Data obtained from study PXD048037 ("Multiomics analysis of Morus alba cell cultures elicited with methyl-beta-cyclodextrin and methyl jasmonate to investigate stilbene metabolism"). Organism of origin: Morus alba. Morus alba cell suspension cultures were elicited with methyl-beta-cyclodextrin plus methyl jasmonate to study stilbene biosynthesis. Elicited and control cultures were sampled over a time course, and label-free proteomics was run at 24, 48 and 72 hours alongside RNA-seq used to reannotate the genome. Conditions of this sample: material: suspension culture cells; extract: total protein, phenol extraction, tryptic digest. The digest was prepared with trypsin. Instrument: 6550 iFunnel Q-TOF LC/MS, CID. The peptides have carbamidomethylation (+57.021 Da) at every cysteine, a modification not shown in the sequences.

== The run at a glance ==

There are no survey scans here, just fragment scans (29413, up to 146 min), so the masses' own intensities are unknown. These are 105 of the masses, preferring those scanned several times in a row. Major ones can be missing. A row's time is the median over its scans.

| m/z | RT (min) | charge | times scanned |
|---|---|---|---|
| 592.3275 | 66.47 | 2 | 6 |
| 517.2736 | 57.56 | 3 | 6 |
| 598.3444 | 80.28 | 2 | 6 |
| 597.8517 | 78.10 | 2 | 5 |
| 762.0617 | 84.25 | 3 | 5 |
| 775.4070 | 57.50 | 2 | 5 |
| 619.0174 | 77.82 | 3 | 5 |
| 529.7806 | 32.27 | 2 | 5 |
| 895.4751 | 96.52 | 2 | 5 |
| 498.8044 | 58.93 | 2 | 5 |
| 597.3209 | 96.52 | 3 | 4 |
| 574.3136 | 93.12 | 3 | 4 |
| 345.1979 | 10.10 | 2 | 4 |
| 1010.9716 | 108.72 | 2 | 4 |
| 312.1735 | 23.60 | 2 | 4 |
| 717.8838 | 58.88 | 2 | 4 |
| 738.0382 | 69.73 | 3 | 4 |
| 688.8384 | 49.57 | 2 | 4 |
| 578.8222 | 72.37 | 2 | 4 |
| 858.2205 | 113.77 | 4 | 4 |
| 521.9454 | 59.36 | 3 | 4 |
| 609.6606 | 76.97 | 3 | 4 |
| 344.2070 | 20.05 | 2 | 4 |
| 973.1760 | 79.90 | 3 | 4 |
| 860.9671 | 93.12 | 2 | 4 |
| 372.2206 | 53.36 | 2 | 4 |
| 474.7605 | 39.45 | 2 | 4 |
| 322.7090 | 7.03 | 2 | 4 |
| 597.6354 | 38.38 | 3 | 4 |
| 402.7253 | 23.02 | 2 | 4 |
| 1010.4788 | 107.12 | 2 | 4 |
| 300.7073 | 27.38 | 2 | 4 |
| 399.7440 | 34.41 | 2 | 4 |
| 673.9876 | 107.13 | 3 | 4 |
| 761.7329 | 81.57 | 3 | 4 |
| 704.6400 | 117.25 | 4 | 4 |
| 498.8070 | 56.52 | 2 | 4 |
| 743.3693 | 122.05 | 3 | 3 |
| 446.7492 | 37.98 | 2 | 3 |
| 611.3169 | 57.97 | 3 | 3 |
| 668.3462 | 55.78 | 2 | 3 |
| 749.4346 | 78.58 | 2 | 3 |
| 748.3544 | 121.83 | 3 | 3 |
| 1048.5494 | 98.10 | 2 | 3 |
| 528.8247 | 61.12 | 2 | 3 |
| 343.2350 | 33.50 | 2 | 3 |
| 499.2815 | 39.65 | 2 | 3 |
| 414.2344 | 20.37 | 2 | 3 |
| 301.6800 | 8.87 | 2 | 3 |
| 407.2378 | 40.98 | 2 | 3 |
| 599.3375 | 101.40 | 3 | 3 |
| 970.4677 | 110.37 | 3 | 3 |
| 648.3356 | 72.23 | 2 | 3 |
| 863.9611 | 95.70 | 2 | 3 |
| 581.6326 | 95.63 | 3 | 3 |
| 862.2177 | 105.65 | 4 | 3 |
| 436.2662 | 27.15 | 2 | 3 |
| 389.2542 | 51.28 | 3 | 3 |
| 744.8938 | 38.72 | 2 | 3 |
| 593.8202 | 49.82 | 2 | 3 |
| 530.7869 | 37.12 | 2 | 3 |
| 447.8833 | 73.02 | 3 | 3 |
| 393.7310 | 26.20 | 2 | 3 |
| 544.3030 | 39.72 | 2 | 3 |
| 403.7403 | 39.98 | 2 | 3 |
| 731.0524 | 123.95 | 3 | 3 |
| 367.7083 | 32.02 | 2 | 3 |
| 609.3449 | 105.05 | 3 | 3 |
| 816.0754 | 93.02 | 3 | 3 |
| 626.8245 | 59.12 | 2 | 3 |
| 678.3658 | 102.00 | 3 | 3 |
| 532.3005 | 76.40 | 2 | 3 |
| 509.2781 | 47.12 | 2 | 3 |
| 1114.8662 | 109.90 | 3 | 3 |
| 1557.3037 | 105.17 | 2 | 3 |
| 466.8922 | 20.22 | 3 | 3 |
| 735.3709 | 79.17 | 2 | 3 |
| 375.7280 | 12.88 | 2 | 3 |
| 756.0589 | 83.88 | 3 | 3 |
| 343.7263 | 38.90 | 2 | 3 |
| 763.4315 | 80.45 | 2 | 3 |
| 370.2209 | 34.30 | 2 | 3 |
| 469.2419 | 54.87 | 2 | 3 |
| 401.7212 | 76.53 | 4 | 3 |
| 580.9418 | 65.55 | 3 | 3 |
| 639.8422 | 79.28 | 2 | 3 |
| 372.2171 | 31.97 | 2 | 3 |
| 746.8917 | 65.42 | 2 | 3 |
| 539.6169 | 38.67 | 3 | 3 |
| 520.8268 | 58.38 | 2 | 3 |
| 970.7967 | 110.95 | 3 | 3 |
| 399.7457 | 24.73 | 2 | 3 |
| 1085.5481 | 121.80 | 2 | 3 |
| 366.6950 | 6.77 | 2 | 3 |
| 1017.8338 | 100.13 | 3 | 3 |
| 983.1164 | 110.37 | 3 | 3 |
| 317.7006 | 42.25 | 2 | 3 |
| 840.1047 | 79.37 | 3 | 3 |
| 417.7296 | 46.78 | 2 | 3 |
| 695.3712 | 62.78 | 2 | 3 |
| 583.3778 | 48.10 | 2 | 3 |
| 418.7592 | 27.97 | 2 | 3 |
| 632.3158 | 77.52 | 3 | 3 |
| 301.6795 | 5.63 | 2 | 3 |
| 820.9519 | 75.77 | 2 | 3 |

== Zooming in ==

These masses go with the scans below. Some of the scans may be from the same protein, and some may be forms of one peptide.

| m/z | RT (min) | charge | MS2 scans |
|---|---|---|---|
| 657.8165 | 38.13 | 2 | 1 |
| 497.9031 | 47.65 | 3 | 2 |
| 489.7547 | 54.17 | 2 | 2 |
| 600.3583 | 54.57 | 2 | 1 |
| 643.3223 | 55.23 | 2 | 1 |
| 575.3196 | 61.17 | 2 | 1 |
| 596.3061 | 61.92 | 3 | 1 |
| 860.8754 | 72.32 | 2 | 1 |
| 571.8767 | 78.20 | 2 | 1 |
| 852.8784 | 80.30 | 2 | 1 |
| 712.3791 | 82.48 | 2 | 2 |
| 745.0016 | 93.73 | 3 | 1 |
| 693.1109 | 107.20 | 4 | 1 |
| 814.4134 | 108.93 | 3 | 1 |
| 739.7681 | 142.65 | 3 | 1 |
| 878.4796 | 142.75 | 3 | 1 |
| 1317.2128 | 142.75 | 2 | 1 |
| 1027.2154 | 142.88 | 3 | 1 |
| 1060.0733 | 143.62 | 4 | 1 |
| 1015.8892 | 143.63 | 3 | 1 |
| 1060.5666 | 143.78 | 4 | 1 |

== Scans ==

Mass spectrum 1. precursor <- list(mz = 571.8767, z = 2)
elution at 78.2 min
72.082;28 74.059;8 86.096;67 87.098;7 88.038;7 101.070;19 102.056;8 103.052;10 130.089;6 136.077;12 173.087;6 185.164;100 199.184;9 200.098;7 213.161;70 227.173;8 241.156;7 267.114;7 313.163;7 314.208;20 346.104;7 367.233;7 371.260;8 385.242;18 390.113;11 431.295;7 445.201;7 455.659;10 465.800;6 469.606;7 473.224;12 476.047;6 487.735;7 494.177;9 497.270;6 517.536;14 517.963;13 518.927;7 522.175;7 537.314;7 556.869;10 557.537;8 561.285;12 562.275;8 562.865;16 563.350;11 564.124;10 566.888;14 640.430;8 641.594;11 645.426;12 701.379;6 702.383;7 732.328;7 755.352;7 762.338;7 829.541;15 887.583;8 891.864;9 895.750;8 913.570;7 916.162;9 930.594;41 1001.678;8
Peptide matches:
  VITALTLLK[Carbamyl]K | possible
  VITALTLLKK[Carbamyl] | possible
Too few site-determining ions to place the modification firmly.
From: Proteasome subunit beta (L484_017699, W9SWZ3, Morus notabilis)
Peak annotations under the best match: 72.082 (imm V), 74.059 (imm T), 86.096 (imm L/I), 185.164 (a2), 213.161 (b2), 227.173 (int LL), 314.208 (b3), 367.233 (b4-H2O), 385.242 (b4), 431.295 (y3), 465.800 (y8++), 562.865 (precursor-H2O++), 645.426 (y5), 829.541 (y7), 913.570 (y8-NH3), 930.594 (y8)

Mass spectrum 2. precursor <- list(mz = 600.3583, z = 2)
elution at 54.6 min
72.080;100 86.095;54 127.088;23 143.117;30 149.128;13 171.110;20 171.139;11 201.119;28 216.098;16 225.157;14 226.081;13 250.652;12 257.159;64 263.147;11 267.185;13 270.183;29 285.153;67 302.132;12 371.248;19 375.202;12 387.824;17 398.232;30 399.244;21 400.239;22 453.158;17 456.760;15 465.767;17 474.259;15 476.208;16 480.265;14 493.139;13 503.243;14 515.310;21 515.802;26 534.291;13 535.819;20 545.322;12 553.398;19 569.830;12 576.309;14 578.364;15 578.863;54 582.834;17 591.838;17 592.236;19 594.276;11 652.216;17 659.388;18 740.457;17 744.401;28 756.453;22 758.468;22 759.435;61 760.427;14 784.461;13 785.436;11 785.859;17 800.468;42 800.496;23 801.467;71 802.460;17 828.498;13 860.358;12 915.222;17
Peptide matches:
  GIVK[Carbamyl]TLAVEAR | probable
From: Beta-galactosidase (L484_008787, W9SXA5, Morus notabilis)
Peak annotations: 72.080 (imm V), 86.095 (imm L/I), 143.117 (a2), 171.110 (b2), 270.183 (b3), 375.202 (y3), 456.760 (y8-H2O++), 465.767 (y8++), 474.259 (y4), 515.310 (y9++), 591.838 (precursor-NH3++), 759.435 (y7)

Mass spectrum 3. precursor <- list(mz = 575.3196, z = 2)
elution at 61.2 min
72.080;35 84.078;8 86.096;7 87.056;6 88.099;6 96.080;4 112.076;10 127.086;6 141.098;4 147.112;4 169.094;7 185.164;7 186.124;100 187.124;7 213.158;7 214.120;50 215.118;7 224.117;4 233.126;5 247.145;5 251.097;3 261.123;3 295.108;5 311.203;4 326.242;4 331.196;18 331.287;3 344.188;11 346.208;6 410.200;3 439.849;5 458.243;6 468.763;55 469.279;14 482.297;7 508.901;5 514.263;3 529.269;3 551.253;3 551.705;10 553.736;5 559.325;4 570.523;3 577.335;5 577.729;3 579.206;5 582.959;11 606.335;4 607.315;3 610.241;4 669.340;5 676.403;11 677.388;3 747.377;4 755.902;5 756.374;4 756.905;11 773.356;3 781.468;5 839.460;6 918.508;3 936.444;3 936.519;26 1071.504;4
Peptide matches:
  NVPYVFVPSK | confident
From: NHP2-like protein 1 (L484_020742, W9QUF8, Morus notabilis)
Peak annotations: 72.080 (imm V), 87.056 (a1), 147.112 (y1), 186.124 (a2), 214.120 (b2), 247.145 (int VF), 261.123 (int PY), 331.196 (y3), 468.763 (y8++), 559.325 (y5-H2O), 577.335 (y5), 676.403 (y6), 839.460 (y7), 918.508 (y8-H2O), 936.519 (y8)

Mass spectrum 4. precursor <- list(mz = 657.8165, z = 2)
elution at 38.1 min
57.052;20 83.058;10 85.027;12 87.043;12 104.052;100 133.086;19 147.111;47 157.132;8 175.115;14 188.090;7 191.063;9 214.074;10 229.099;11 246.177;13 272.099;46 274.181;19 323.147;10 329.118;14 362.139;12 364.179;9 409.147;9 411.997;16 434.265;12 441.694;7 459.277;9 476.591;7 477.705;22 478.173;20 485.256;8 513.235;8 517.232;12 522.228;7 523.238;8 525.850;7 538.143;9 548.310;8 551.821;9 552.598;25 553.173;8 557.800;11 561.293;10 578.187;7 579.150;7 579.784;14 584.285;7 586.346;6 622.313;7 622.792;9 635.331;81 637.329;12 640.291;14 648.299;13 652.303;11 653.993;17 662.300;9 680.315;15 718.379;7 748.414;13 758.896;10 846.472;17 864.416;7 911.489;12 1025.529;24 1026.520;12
Peptide matches:
  ASMGGYISSQSVK | probable
From: Proteasome subunit beta (L484_005460, W9S0E7, Morus notabilis)
Peak annotations: 104.052 (imm M), 147.111 (y1), 246.177 (y2), 548.310 (y5), 622.313 (y12++), 635.331 (y6), 662.300 (b7-H2O), 680.315 (b7), 748.414 (y7), 911.489 (y8), 1025.529 (y10)

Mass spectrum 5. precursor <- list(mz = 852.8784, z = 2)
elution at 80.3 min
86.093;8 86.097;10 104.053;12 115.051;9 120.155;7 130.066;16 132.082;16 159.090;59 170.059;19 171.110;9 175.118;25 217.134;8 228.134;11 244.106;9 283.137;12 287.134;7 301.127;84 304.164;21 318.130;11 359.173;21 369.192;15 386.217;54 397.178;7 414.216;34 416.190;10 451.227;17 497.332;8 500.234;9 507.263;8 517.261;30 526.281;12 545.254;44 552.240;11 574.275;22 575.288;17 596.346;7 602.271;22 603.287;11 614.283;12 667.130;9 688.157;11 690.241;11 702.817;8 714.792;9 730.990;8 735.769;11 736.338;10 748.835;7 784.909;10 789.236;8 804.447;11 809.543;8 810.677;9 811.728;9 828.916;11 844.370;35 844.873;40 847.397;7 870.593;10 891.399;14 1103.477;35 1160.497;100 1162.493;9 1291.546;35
Peptide matches:
  WGGLMGPDYNYFER | confident
From: PLAT domain-containing protein (L484_003952, W9RJ27, Morus notabilis)
Peak annotations: 86.097 (imm L/I), 104.053 (imm M), 115.051 (int GG), 159.090 (imm W), 175.118 (y1), 228.134 (int GGL), 244.106 (b2), 287.134 (y2-NH3), 301.127 (b3), 304.164 (y2), 359.173 (int GGLM), 386.217 (a4), 414.216 (b4), 451.227 (y3), 517.261 (a5), 545.254 (b5), 552.240 (y8++), 574.275 (a6), 602.271 (b6), 614.283 (y4), 702.817 (y11++), 844.370 (precursor-NH3++), 844.873 (precursor-NH3++ M+1), 891.399 (y6), 1103.477 (y8), 1160.497 (y9), 1291.546 (y10)

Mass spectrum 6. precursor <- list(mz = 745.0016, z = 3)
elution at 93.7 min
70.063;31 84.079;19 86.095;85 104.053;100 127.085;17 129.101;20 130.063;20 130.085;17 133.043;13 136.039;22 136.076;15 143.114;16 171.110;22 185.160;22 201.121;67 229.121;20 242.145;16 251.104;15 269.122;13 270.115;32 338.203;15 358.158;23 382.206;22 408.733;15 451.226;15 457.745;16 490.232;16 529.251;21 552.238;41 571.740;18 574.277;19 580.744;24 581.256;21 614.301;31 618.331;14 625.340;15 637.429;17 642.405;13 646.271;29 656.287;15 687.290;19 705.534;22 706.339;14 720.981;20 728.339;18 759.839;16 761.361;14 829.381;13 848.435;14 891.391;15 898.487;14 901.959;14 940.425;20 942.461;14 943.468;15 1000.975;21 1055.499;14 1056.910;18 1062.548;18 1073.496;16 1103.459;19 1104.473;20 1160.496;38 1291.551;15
Compared with scan 5, this peptide measures about 528.24 Da heavier. Shared peaks include scan 5's y3, y6, y8, y8++, y9 and y10. Moved by the same mass: scan 5's b3 to 829.381 (b7 here), b4 to 942.461 (b8 here), b5 to 1073.496 (b9 here).
Peptide matches:
  DLEK[Carbamyl]WGGLMGPDYNYFER | probable
From: PLAT domain-containing protein (L484_003952, W9RJ27, Morus notabilis)
Peak annotations: 70.063 (imm P), 86.095 (imm L/I), 104.053 (imm M), 136.076 (imm Y), 171.110 (int GL), 201.121 (a2), 229.121 (b2), 358.158 (b3), 451.226 (y3), 529.251 (b4), 552.238 (y8++), 571.740 (y9-H2O++), 580.744 (y9++), 614.301 (y4), 646.271 (y10++), 728.339 (y5), 759.839 (y13++), 829.381 (b7), 891.391 (y6), 942.461 (b8), 943.468 (b8 M+1), 1055.499 (b9-H2O), 1073.496 (b9), 1103.459 (y8), 1160.496 (y9), 1291.551 (y10)

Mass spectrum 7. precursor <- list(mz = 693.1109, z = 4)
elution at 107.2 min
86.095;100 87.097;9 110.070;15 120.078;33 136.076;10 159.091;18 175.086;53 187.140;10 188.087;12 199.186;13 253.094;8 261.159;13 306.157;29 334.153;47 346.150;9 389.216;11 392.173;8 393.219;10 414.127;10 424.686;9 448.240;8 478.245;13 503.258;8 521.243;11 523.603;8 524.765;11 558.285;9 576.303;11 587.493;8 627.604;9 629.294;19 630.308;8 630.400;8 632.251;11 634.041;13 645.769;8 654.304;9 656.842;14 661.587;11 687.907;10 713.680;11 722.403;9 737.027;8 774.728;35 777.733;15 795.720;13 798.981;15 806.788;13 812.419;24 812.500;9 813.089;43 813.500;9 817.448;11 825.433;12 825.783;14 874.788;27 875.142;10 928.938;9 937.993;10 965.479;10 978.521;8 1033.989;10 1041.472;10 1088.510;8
Peptide matches: unknown

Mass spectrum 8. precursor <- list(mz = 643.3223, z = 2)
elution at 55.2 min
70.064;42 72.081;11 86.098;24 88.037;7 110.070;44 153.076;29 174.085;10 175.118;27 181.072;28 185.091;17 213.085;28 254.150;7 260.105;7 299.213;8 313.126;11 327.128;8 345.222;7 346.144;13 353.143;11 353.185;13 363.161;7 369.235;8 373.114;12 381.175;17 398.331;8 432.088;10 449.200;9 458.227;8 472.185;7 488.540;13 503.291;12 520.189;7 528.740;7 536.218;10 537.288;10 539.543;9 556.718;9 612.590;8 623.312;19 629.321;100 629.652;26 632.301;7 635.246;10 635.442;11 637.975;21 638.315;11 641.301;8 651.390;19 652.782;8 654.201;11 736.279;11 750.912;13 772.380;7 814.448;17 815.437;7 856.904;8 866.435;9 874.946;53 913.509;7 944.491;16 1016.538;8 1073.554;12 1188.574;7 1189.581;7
Peptide matches:
  PDCVYTIYVR | probable
From: PLAT domain-containing protein (L484_003952, W9RJ27, Morus notabilis)
Peak annotations: 70.064 (imm P), 72.081 (imm V), 86.098 (imm L/I), 175.118 (y1), 185.091 (a2), 213.085 (b2), 373.114 (b3), 472.185 (b4), 635.246 (b5), 651.390 (y5), 814.448 (y6), 913.509 (y7), 1073.554 (y8), 1188.574 (y9), 1189.581 (y9 M+1)

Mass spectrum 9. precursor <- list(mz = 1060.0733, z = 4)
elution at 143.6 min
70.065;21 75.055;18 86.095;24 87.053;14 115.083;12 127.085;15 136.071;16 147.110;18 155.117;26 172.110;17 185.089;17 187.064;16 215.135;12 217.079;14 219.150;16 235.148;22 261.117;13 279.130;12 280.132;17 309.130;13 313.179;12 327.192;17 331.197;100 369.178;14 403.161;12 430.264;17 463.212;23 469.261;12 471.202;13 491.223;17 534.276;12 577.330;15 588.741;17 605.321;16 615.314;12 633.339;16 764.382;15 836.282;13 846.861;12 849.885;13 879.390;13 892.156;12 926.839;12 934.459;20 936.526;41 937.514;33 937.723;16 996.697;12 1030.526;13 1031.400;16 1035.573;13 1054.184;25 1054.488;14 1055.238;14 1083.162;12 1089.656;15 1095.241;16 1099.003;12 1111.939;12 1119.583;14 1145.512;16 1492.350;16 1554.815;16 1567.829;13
Compared with scan 3, this peptide measures about 3087.64 Da heavier. The peaks in common include scan 3's y1, y3, y5 and y8.
Peptide matches:
  GISEFVVMAADTEPREILLHLPLLAEDKNVPYVFVPSK | possible
From: a variant or close relative of NHP2-like protein 1 (L484_020742, W9QUF8, Morus notabilis), if the peptide is right
Peak annotations: 70.065 (imm P), 86.095 (imm L/I), 87.053 (imm N), 147.110 (y1), 313.179 (y3-H2O), 331.197 (y3), 369.178 (b4-H2O), 430.264 (y4), 463.212 (int SEFV), 577.330 (y5), 615.314 (b6-H2O), 934.459 (b9), 936.526 (y8), 1035.573 (y9)

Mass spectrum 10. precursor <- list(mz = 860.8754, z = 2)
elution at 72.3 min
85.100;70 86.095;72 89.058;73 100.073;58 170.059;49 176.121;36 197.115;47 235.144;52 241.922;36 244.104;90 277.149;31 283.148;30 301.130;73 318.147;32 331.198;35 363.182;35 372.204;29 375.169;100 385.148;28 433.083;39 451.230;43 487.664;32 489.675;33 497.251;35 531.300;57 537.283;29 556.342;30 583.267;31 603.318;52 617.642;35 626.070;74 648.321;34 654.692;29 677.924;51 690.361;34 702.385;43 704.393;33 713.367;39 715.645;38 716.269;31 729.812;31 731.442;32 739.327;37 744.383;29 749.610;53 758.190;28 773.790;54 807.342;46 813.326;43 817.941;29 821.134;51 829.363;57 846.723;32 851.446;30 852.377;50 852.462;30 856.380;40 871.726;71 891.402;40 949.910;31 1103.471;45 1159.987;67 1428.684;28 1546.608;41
Compared with scan 5, the neutral mass is about 15.99 Da heavier. The peaks in common include that scan's b2, b3, y3, y6 and y8.
Peptide matches:
  WGGLM[Oxidation]GPDYNYFER | probable
From: PLAT domain-containing protein (L484_003952, W9RJ27, Morus notabilis)
Peak annotations: 86.095 (imm L/I), 244.104 (b2), 301.130 (b3), 451.230 (y3), 497.251 (b5-CH4SO), 739.327 (y12++), 852.377 (precursor-NH3++), 891.402 (y6), 1103.471 (y8), 1546.608 (b13)

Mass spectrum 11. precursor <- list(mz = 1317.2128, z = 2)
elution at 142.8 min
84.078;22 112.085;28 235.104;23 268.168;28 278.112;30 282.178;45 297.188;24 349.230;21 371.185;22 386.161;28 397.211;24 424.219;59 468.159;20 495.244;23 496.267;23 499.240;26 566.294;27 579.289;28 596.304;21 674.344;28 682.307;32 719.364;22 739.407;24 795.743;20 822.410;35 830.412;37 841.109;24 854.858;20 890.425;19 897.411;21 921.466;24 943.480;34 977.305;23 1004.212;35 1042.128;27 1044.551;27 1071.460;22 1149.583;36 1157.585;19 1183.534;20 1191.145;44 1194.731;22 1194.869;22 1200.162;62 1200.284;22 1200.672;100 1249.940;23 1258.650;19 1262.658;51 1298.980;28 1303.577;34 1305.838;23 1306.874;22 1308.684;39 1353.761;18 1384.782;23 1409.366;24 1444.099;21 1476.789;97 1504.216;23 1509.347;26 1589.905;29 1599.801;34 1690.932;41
Peptide matches:
  AYPLADAQLTITILDLVQQAANYK | confident
From: NHP2-like protein 1 (L484_020742, W9QUF8, Morus notabilis)
Peak annotations: 235.104 (b2), 424.219 (y3), 566.294 (y5), 596.304 (int PLADAQ), 822.410 (y7), 830.412 (b8), 921.466 (y8), 943.480 (b9), 1044.551 (b10), 1149.583 (y10), 1191.145 (y22-H2O++), 1200.162 (y22++), 1200.672 (y22++ M+1), 1258.650 (b12), 1262.658 (y11), 1308.684 (precursor-NH3++), 1353.761 (b13-H2O), 1476.789 (y13), 1589.905 (y14), 1690.932 (y15)

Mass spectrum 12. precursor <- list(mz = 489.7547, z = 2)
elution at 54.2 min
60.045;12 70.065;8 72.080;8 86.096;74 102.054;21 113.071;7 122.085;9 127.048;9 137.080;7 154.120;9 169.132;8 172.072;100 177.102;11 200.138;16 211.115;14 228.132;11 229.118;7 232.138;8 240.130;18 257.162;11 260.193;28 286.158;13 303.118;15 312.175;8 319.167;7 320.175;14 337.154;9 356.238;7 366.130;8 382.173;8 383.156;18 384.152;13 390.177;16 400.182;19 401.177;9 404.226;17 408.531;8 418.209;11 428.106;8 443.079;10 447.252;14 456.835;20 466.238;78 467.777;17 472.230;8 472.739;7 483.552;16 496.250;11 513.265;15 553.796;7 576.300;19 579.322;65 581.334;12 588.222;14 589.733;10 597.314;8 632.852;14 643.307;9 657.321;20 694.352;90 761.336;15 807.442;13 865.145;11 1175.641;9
Peptide matches:
  GNLDIFSGR | confident
From: PLAT domain-containing protein (L484_003952, W9RJ27, Morus notabilis)
Peak annotations: 60.045 (imm S), 86.096 (imm L/I), 172.072 (b2), 200.138 (int NL-CO), 228.132 (int NL), 229.118 (int LD), 232.138 (y2), 257.162 (a3), 319.167 (y3), 382.173 (b4-H2O), 383.156 (b4-NH3), 400.182 (b4), 404.226 (y7++), 466.238 (y4), 496.250 (b5-NH3), 513.265 (b5), 579.322 (y5), 643.307 (b6-NH3), 694.352 (y6), 807.442 (y7)

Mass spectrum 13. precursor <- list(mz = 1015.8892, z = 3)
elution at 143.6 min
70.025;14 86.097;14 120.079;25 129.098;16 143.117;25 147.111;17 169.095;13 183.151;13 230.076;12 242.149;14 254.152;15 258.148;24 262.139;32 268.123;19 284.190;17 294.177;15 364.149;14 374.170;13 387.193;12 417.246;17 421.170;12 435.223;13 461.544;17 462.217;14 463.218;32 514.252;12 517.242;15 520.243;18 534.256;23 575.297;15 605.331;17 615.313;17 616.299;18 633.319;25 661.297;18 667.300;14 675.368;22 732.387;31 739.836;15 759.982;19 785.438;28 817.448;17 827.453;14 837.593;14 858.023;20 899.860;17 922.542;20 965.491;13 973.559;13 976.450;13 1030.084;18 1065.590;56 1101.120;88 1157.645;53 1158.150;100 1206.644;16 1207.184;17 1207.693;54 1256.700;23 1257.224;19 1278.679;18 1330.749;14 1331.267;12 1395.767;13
Peptide matches:
  GISEFVVLAADTEPLEILLHLPLLAEDK | probable
From: a variant or close relative of NHP2-like protein 1 (L484_020742, W9QUF8, Morus notabilis)
Peak annotations: 86.097 (imm L/I), 120.079 (imm F), 143.117 (a2), 147.111 (y1), 258.148 (b3), 262.139 (y2), 364.149 (int SEF), 387.193 (b4), 462.217 (y4), 463.218 (int SEFV), 534.256 (b5), 575.297 (y5), 605.331 (a6), 615.313 (b6-H2O), 633.319 (b6), 732.387 (b7), 785.438 (y7), 827.453 (b8-H2O), 1030.084 (y18++), 1065.590 (y19++), 1101.120 (y20++), 1157.645 (y21++), 1158.150 (y21++ M+1), 1207.184 (y22++), 1256.700 (y23++)

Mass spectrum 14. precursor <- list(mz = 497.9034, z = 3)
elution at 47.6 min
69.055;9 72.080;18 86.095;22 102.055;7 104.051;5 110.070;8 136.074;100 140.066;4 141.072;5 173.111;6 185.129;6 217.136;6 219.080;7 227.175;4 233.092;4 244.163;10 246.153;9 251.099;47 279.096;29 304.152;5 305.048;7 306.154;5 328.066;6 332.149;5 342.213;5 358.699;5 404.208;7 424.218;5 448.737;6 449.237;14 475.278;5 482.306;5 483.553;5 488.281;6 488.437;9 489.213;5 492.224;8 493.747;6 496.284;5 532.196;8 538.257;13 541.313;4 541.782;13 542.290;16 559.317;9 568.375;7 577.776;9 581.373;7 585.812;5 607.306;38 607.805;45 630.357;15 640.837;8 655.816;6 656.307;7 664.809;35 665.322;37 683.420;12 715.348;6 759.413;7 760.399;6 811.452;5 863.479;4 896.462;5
Peptide matches:
  YDMSVHEAAELAR | confident
From: Proteasome subunit beta (L484_005460, W9S0E7, Morus notabilis)
Peak annotations: 72.080 (imm V), 86.095 (imm L/I), 102.055 (imm E), 104.051 (imm M), 110.070 (imm H), 136.074 (imm Y), 185.129 (int LA), 219.080 (int MS), 246.153 (y2), 251.099 (a2), 279.096 (b2), 342.213 (y3-NH3), 448.737 (y8++), 488.281 (y4), 492.224 (precursor-NH3+++), 541.313 (y5-H2O), 541.782 (y10++), 542.290 (y5-NH3), 559.317 (y5), 607.306 (y11++), 607.805 (y11++ M+1), 630.357 (y6), 655.816 (y12-H2O++), 656.307 (y12-NH3++), 664.809 (y12++), 759.413 (y7), 896.462 (y8)

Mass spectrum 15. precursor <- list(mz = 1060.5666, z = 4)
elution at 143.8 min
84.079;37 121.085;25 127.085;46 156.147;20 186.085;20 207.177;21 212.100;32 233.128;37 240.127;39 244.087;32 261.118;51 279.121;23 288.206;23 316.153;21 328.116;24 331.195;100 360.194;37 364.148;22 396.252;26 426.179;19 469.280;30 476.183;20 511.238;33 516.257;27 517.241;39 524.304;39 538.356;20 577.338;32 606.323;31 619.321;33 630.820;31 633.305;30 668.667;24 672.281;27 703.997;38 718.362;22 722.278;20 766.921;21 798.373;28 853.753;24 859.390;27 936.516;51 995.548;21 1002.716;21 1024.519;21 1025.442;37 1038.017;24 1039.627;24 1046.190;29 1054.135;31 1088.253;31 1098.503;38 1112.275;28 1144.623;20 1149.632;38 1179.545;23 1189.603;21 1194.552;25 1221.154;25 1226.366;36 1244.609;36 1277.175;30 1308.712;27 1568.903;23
Peptide matches:
  GISEFVVMAADTEPREILLHLPLLAEDKNVPYVFVPSK as its M+2 isotope | possible
  GISEFVVMAADTEPREILLHLPLLAEDKN[Deamidated]VPYVFVPSK as its M+1 isotope | unlikely
Either deamidation, or the instrument picked a heavier isotope.
From: a variant or close relative of NHP2-like protein 1 (L484_020742, W9QUF8, Morus notabilis), if the peptide is right
Peak annotations under the best match: 331.195 (y3), 577.338 (y5), 936.516 (y8), 1149.632 (y10)

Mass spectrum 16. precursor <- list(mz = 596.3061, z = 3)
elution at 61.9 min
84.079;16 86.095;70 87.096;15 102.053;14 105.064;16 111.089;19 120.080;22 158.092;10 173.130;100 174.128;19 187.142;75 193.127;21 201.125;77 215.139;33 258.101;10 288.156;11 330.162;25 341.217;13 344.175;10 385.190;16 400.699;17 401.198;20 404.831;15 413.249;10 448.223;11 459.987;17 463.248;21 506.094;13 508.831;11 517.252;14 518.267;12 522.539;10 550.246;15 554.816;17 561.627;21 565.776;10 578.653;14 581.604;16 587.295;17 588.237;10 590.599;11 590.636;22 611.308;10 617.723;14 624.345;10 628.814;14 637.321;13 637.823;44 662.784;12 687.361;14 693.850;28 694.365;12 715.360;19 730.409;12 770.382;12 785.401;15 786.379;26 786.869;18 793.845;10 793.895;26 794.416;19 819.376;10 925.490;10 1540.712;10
Peptide matches:
  SIEAIGYQVGHQLSER | probable
From: Trafficking protein particle complex subunit 6B (L484_010225, W9RSS2, Morus notabilis)
Peak annotations: 86.095 (imm L/I), 158.092 (y1-NH3), 173.130 (a2), 201.125 (b2), 330.162 (b3), 401.198 (b4), 463.248 (y8++), 518.267 (y9-H2O++), 590.636 (precursor-NH3+++), 628.814 (y11-NH3++), 637.321 (y11++), 693.850 (y12++), 785.401 (y14-NH3++), 793.895 (y14++), 925.490 (y8)

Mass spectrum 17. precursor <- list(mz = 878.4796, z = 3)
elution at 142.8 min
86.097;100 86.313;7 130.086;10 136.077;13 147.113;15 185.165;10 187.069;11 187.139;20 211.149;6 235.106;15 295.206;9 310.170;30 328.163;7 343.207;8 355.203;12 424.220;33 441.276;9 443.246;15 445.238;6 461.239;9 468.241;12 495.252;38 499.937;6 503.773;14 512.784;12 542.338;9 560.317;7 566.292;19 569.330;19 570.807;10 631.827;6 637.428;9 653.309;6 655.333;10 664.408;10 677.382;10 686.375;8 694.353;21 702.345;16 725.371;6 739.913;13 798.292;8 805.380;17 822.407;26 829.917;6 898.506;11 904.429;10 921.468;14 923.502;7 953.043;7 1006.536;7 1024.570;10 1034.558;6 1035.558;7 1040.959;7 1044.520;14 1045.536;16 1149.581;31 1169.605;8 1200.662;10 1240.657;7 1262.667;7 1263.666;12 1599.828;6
The same neutral mass as scan 11, in a different charge state and at about the same time. The peaks in common include scan 11's b2, y3, y5, y7, y8, y10 and y11.
Peptide matches:
  AYPLADAQLTITILDLVQQAANYK | confident
From: NHP2-like protein 1 (L484_020742, W9QUF8, Morus notabilis)
Peak annotations: 86.097 (imm L/I), 130.086 (y1-NH3), 136.077 (imm Y), 147.113 (y1), 187.069 (int AD), 235.106 (b2), 310.170 (y2), 424.220 (y3), 443.246 (int TILD), 445.238 (b4), 461.239 (y8++), 468.241 (int PLADA), 495.252 (y4), 566.292 (y5), 631.827 (y11++), 694.353 (y6), 702.345 (b7), 805.380 (y7-NH3), 822.407 (y7), 904.429 (y8-NH3), 921.468 (y8), 1034.558 (y9), 1035.558 (y9 M+1), 1044.520 (b10), 1149.581 (y10), 1240.657 (b12-H2O), 1262.667 (y11), 1599.828 (b15)

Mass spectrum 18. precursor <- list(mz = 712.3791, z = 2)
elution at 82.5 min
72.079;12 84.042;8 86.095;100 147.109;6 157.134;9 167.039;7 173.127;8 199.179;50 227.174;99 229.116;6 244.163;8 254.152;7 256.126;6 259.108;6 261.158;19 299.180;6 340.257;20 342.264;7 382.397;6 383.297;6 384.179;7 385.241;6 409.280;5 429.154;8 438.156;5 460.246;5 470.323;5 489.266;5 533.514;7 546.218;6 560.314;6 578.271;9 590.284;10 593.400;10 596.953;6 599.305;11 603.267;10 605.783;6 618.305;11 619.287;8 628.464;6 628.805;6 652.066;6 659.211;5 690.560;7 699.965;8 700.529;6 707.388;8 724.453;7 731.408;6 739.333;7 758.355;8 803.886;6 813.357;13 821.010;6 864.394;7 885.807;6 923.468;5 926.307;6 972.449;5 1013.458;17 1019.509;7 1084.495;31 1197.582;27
Peptide matches:
  ILIASIMEEYNK | probable
From: dihydropyrimidine dehydrogenase (NADP(+)) (L484_019329, W9RAZ6, Morus notabilis)
Peak annotations: 86.095 (imm L/I), 199.179 (a2), 227.174 (b2), 261.158 (y2), 340.257 (b3), 385.241 (int LIAS), 590.284 (y10-H2O++), 593.400 (b6-H2O), 599.305 (y10++), 724.453 (b7-H2O), 813.357 (y6), 1013.458 (y8), 1084.495 (y9), 1197.582 (y10)

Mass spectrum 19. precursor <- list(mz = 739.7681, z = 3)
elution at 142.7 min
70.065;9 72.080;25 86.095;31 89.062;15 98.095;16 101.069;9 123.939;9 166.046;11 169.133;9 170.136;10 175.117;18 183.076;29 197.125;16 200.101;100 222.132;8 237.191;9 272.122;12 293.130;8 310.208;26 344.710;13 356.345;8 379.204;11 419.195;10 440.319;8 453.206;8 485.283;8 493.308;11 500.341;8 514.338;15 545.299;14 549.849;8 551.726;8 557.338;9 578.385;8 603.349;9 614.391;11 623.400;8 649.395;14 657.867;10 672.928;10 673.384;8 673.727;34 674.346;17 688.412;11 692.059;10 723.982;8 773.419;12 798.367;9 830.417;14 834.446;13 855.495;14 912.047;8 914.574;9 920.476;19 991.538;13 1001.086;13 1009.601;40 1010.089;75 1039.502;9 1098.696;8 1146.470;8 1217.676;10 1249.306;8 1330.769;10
Peptide matches:
  AQPVLLQHLLLAFVEQLER | confident
From: argininosuccinate lyase (L484_002897, W9QBK2, Morus notabilis)
Peak annotations: 70.065 (imm P), 72.080 (imm V), 86.095 (imm L/I), 101.069 (imm Q), 169.133 (int PV-CO), 175.117 (y1), 183.076 (b2-NH3), 197.125 (int PV), 200.101 (b2), 310.208 (int PVL), 379.204 (b4-NH3), 545.299 (y4), 557.338 (b10++), 649.395 (b12++), 674.346 (y5), 688.412 (int PVLLQH), 773.419 (y6), 920.476 (y7), 1001.086 (y17-NH3++), 1009.601 (y17++), 1217.676 (y10), 1330.769 (y11)

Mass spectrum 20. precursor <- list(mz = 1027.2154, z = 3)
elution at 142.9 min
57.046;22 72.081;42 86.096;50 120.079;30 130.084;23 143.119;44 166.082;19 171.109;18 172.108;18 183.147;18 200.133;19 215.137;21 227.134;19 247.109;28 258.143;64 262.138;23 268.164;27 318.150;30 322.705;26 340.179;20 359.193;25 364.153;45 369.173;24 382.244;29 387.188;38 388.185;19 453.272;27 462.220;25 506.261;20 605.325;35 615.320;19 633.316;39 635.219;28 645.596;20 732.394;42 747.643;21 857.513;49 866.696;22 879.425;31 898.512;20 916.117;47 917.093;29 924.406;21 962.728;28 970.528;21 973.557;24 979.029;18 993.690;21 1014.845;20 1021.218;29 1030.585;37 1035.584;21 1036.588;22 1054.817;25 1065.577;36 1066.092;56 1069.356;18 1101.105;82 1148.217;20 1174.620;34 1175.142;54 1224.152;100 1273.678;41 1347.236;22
Peptide matches:
  GISEFVVM[Oxidation]AADTEPLEILLHLPLLAEDK | probable
From: NHP2-like protein 1 (L484_020742, W9QUF8, Morus notabilis)
Peak annotations: 72.081 (imm V), 86.096 (imm L/I), 120.079 (imm F), 143.119 (a2), 171.109 (b2), 247.109 (int VM[Oxidation]), 258.143 (b3), 262.138 (y2), 359.193 (a4), 369.173 (b4-H2O), 387.188 (b4), 453.272 (int PLEI), 462.220 (y4), 605.325 (a6), 615.320 (b6-H2O), 633.316 (b6), 732.394 (b7), 857.513 (y15++), 879.425 (b8), 898.512 (y8), 1021.218 (precursor-H2O+++), 1035.584 (y9), 1036.588 (y9 M+1), 1065.577 (y19++), 1101.105 (y20++), 1174.620 (y21++), 1224.152 (y22++), 1273.678 (y23++), 1347.236 (y24++)

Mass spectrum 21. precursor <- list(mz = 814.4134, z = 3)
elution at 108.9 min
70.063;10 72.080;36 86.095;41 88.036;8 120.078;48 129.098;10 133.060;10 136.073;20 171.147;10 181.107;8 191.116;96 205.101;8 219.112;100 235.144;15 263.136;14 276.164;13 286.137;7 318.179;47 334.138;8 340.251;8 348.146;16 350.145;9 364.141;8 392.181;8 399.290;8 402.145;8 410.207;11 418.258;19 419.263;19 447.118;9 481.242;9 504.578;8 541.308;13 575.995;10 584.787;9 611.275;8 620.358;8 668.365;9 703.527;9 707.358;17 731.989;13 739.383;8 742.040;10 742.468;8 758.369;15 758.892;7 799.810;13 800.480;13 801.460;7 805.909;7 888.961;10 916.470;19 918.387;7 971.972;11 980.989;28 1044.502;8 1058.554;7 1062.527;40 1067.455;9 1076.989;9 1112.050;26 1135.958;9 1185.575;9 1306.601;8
Peptide matches:
  AFVYEGFLTDLECDHLISLAK | probable
From: procollagen-proline 4-dioxygenase (L484_011286, W9SGN4, Morus notabilis)
Peak annotations: 72.080 (imm V), 86.095 (imm L/I), 120.078 (imm F), 136.073 (imm Y), 191.116 (a2), 219.112 (b2), 318.179 (b3), 334.138 (int EGF), 392.181 (int VYE), 410.207 (int FVY), 418.258 (y4), 481.242 (b4), 584.787 (y10-NH3++), 707.358 (y12++), 805.909 (y14-NH3++), 916.470 (y16++), 971.972 (y17-H2O++), 980.989 (y17++), 1062.527 (y18++), 1112.050 (y19++), 1185.575 (y10)

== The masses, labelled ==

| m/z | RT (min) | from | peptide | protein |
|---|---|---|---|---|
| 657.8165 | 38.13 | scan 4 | ASMGGYISSQSVK | Proteasome subunit beta (W9S0E7) |
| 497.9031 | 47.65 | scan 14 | YDMSVHEAAELAR | Proteasome subunit beta (W9S0E7) |
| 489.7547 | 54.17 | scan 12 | GNLDIFSGR | PLAT domain-containing protein (W9RJ27) |
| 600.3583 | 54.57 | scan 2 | GIVK[Carbamyl]TLAVEAR | Beta-galactosidase (W9SXA5) |
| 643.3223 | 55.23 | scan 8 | PDCVYTIYVR | PLAT domain-containing protein (W9RJ27) |
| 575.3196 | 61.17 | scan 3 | NVPYVFVPSK | NHP2-like protein 1 (W9QUF8) |
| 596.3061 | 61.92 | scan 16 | SIEAIGYQVGHQLSER | Trafficking protein particle complex subunit 6B (W9RSS2) |
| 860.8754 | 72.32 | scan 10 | WGGLM[Oxidation]GPDYNYFER | PLAT domain-containing protein (W9RJ27) |
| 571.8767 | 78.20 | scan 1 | VITALTLLK[Carbamyl]K (site uncertain) | Proteasome subunit beta (W9SWZ3) |
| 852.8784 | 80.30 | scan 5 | WGGLMGPDYNYFER | PLAT domain-containing protein (W9RJ27) |
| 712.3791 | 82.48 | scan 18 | ILIASIMEEYNK | dihydropyrimidine dehydrogenase (NADP(+)) (W9RAZ6) |
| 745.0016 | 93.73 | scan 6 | DLEK[Carbamyl]WGGLMGPDYNYFER | PLAT domain-containing protein (W9RJ27) |
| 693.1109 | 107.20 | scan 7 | unlabelled | - |
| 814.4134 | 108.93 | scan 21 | AFVYEGFLTDLECDHLISLAK | procollagen-proline 4-dioxygenase (W9SGN4) |
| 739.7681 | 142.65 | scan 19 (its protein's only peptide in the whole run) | AQPVLLQHLLLAFVEQLER | argininosuccinate lyase (W9QBK2) (rests on one peptide) |
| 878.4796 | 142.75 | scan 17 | AYPLADAQLTITILDLVQQAANYK | NHP2-like protein 1 (W9QUF8) |
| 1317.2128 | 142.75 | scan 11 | AYPLADAQLTITILDLVQQAANYK | NHP2-like protein 1 (W9QUF8) |
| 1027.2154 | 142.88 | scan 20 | GISEFVVM[Oxidation]AADTEPLEILLHLPLLAEDK | NHP2-like protein 1 (W9QUF8) |
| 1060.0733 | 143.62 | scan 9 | GISEFVVMAADTEPREILLHLPLLAEDKNVPYVFVPSK (uncertain) | a variant or close relative of NHP2-like protein 1 (W9QUF8), if the peptide is right |
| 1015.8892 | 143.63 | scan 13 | GISEFVVLAADTEPLEILLHLPLLAEDK | a variant or close relative of NHP2-like protein 1 (W9QUF8) |
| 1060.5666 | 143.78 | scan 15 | GISEFVVMAADTEPREILLHLPLLAEDKNVPYVFVPSK as its M+2 isotope (only a guess) | a variant or close relative of NHP2-like protein 1 (W9QUF8), if the peptide is right |

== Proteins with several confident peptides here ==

- Scans 3, 11, 13, 17 and 20: 4 peptides of NHP2-like protein 1 (L484_020742, W9QUF8, Morus notabilis) or of its close relatives. Scans 9 and 15 may belong here too.
- Scans 4 and 14: 2 peptides of Proteasome subunit beta (L484_005460, W9S0E7, Morus notabilis). These scans cover residues 75-87 and 200-212 of its 272 residues.
- Scans 5, 6, 8, 10 and 12: 4 peptides of PLAT domain-containing protein (L484_003952, W9RJ27, Morus notabilis). These scans cover residues 26-35 and 64-90 of its 190 residues.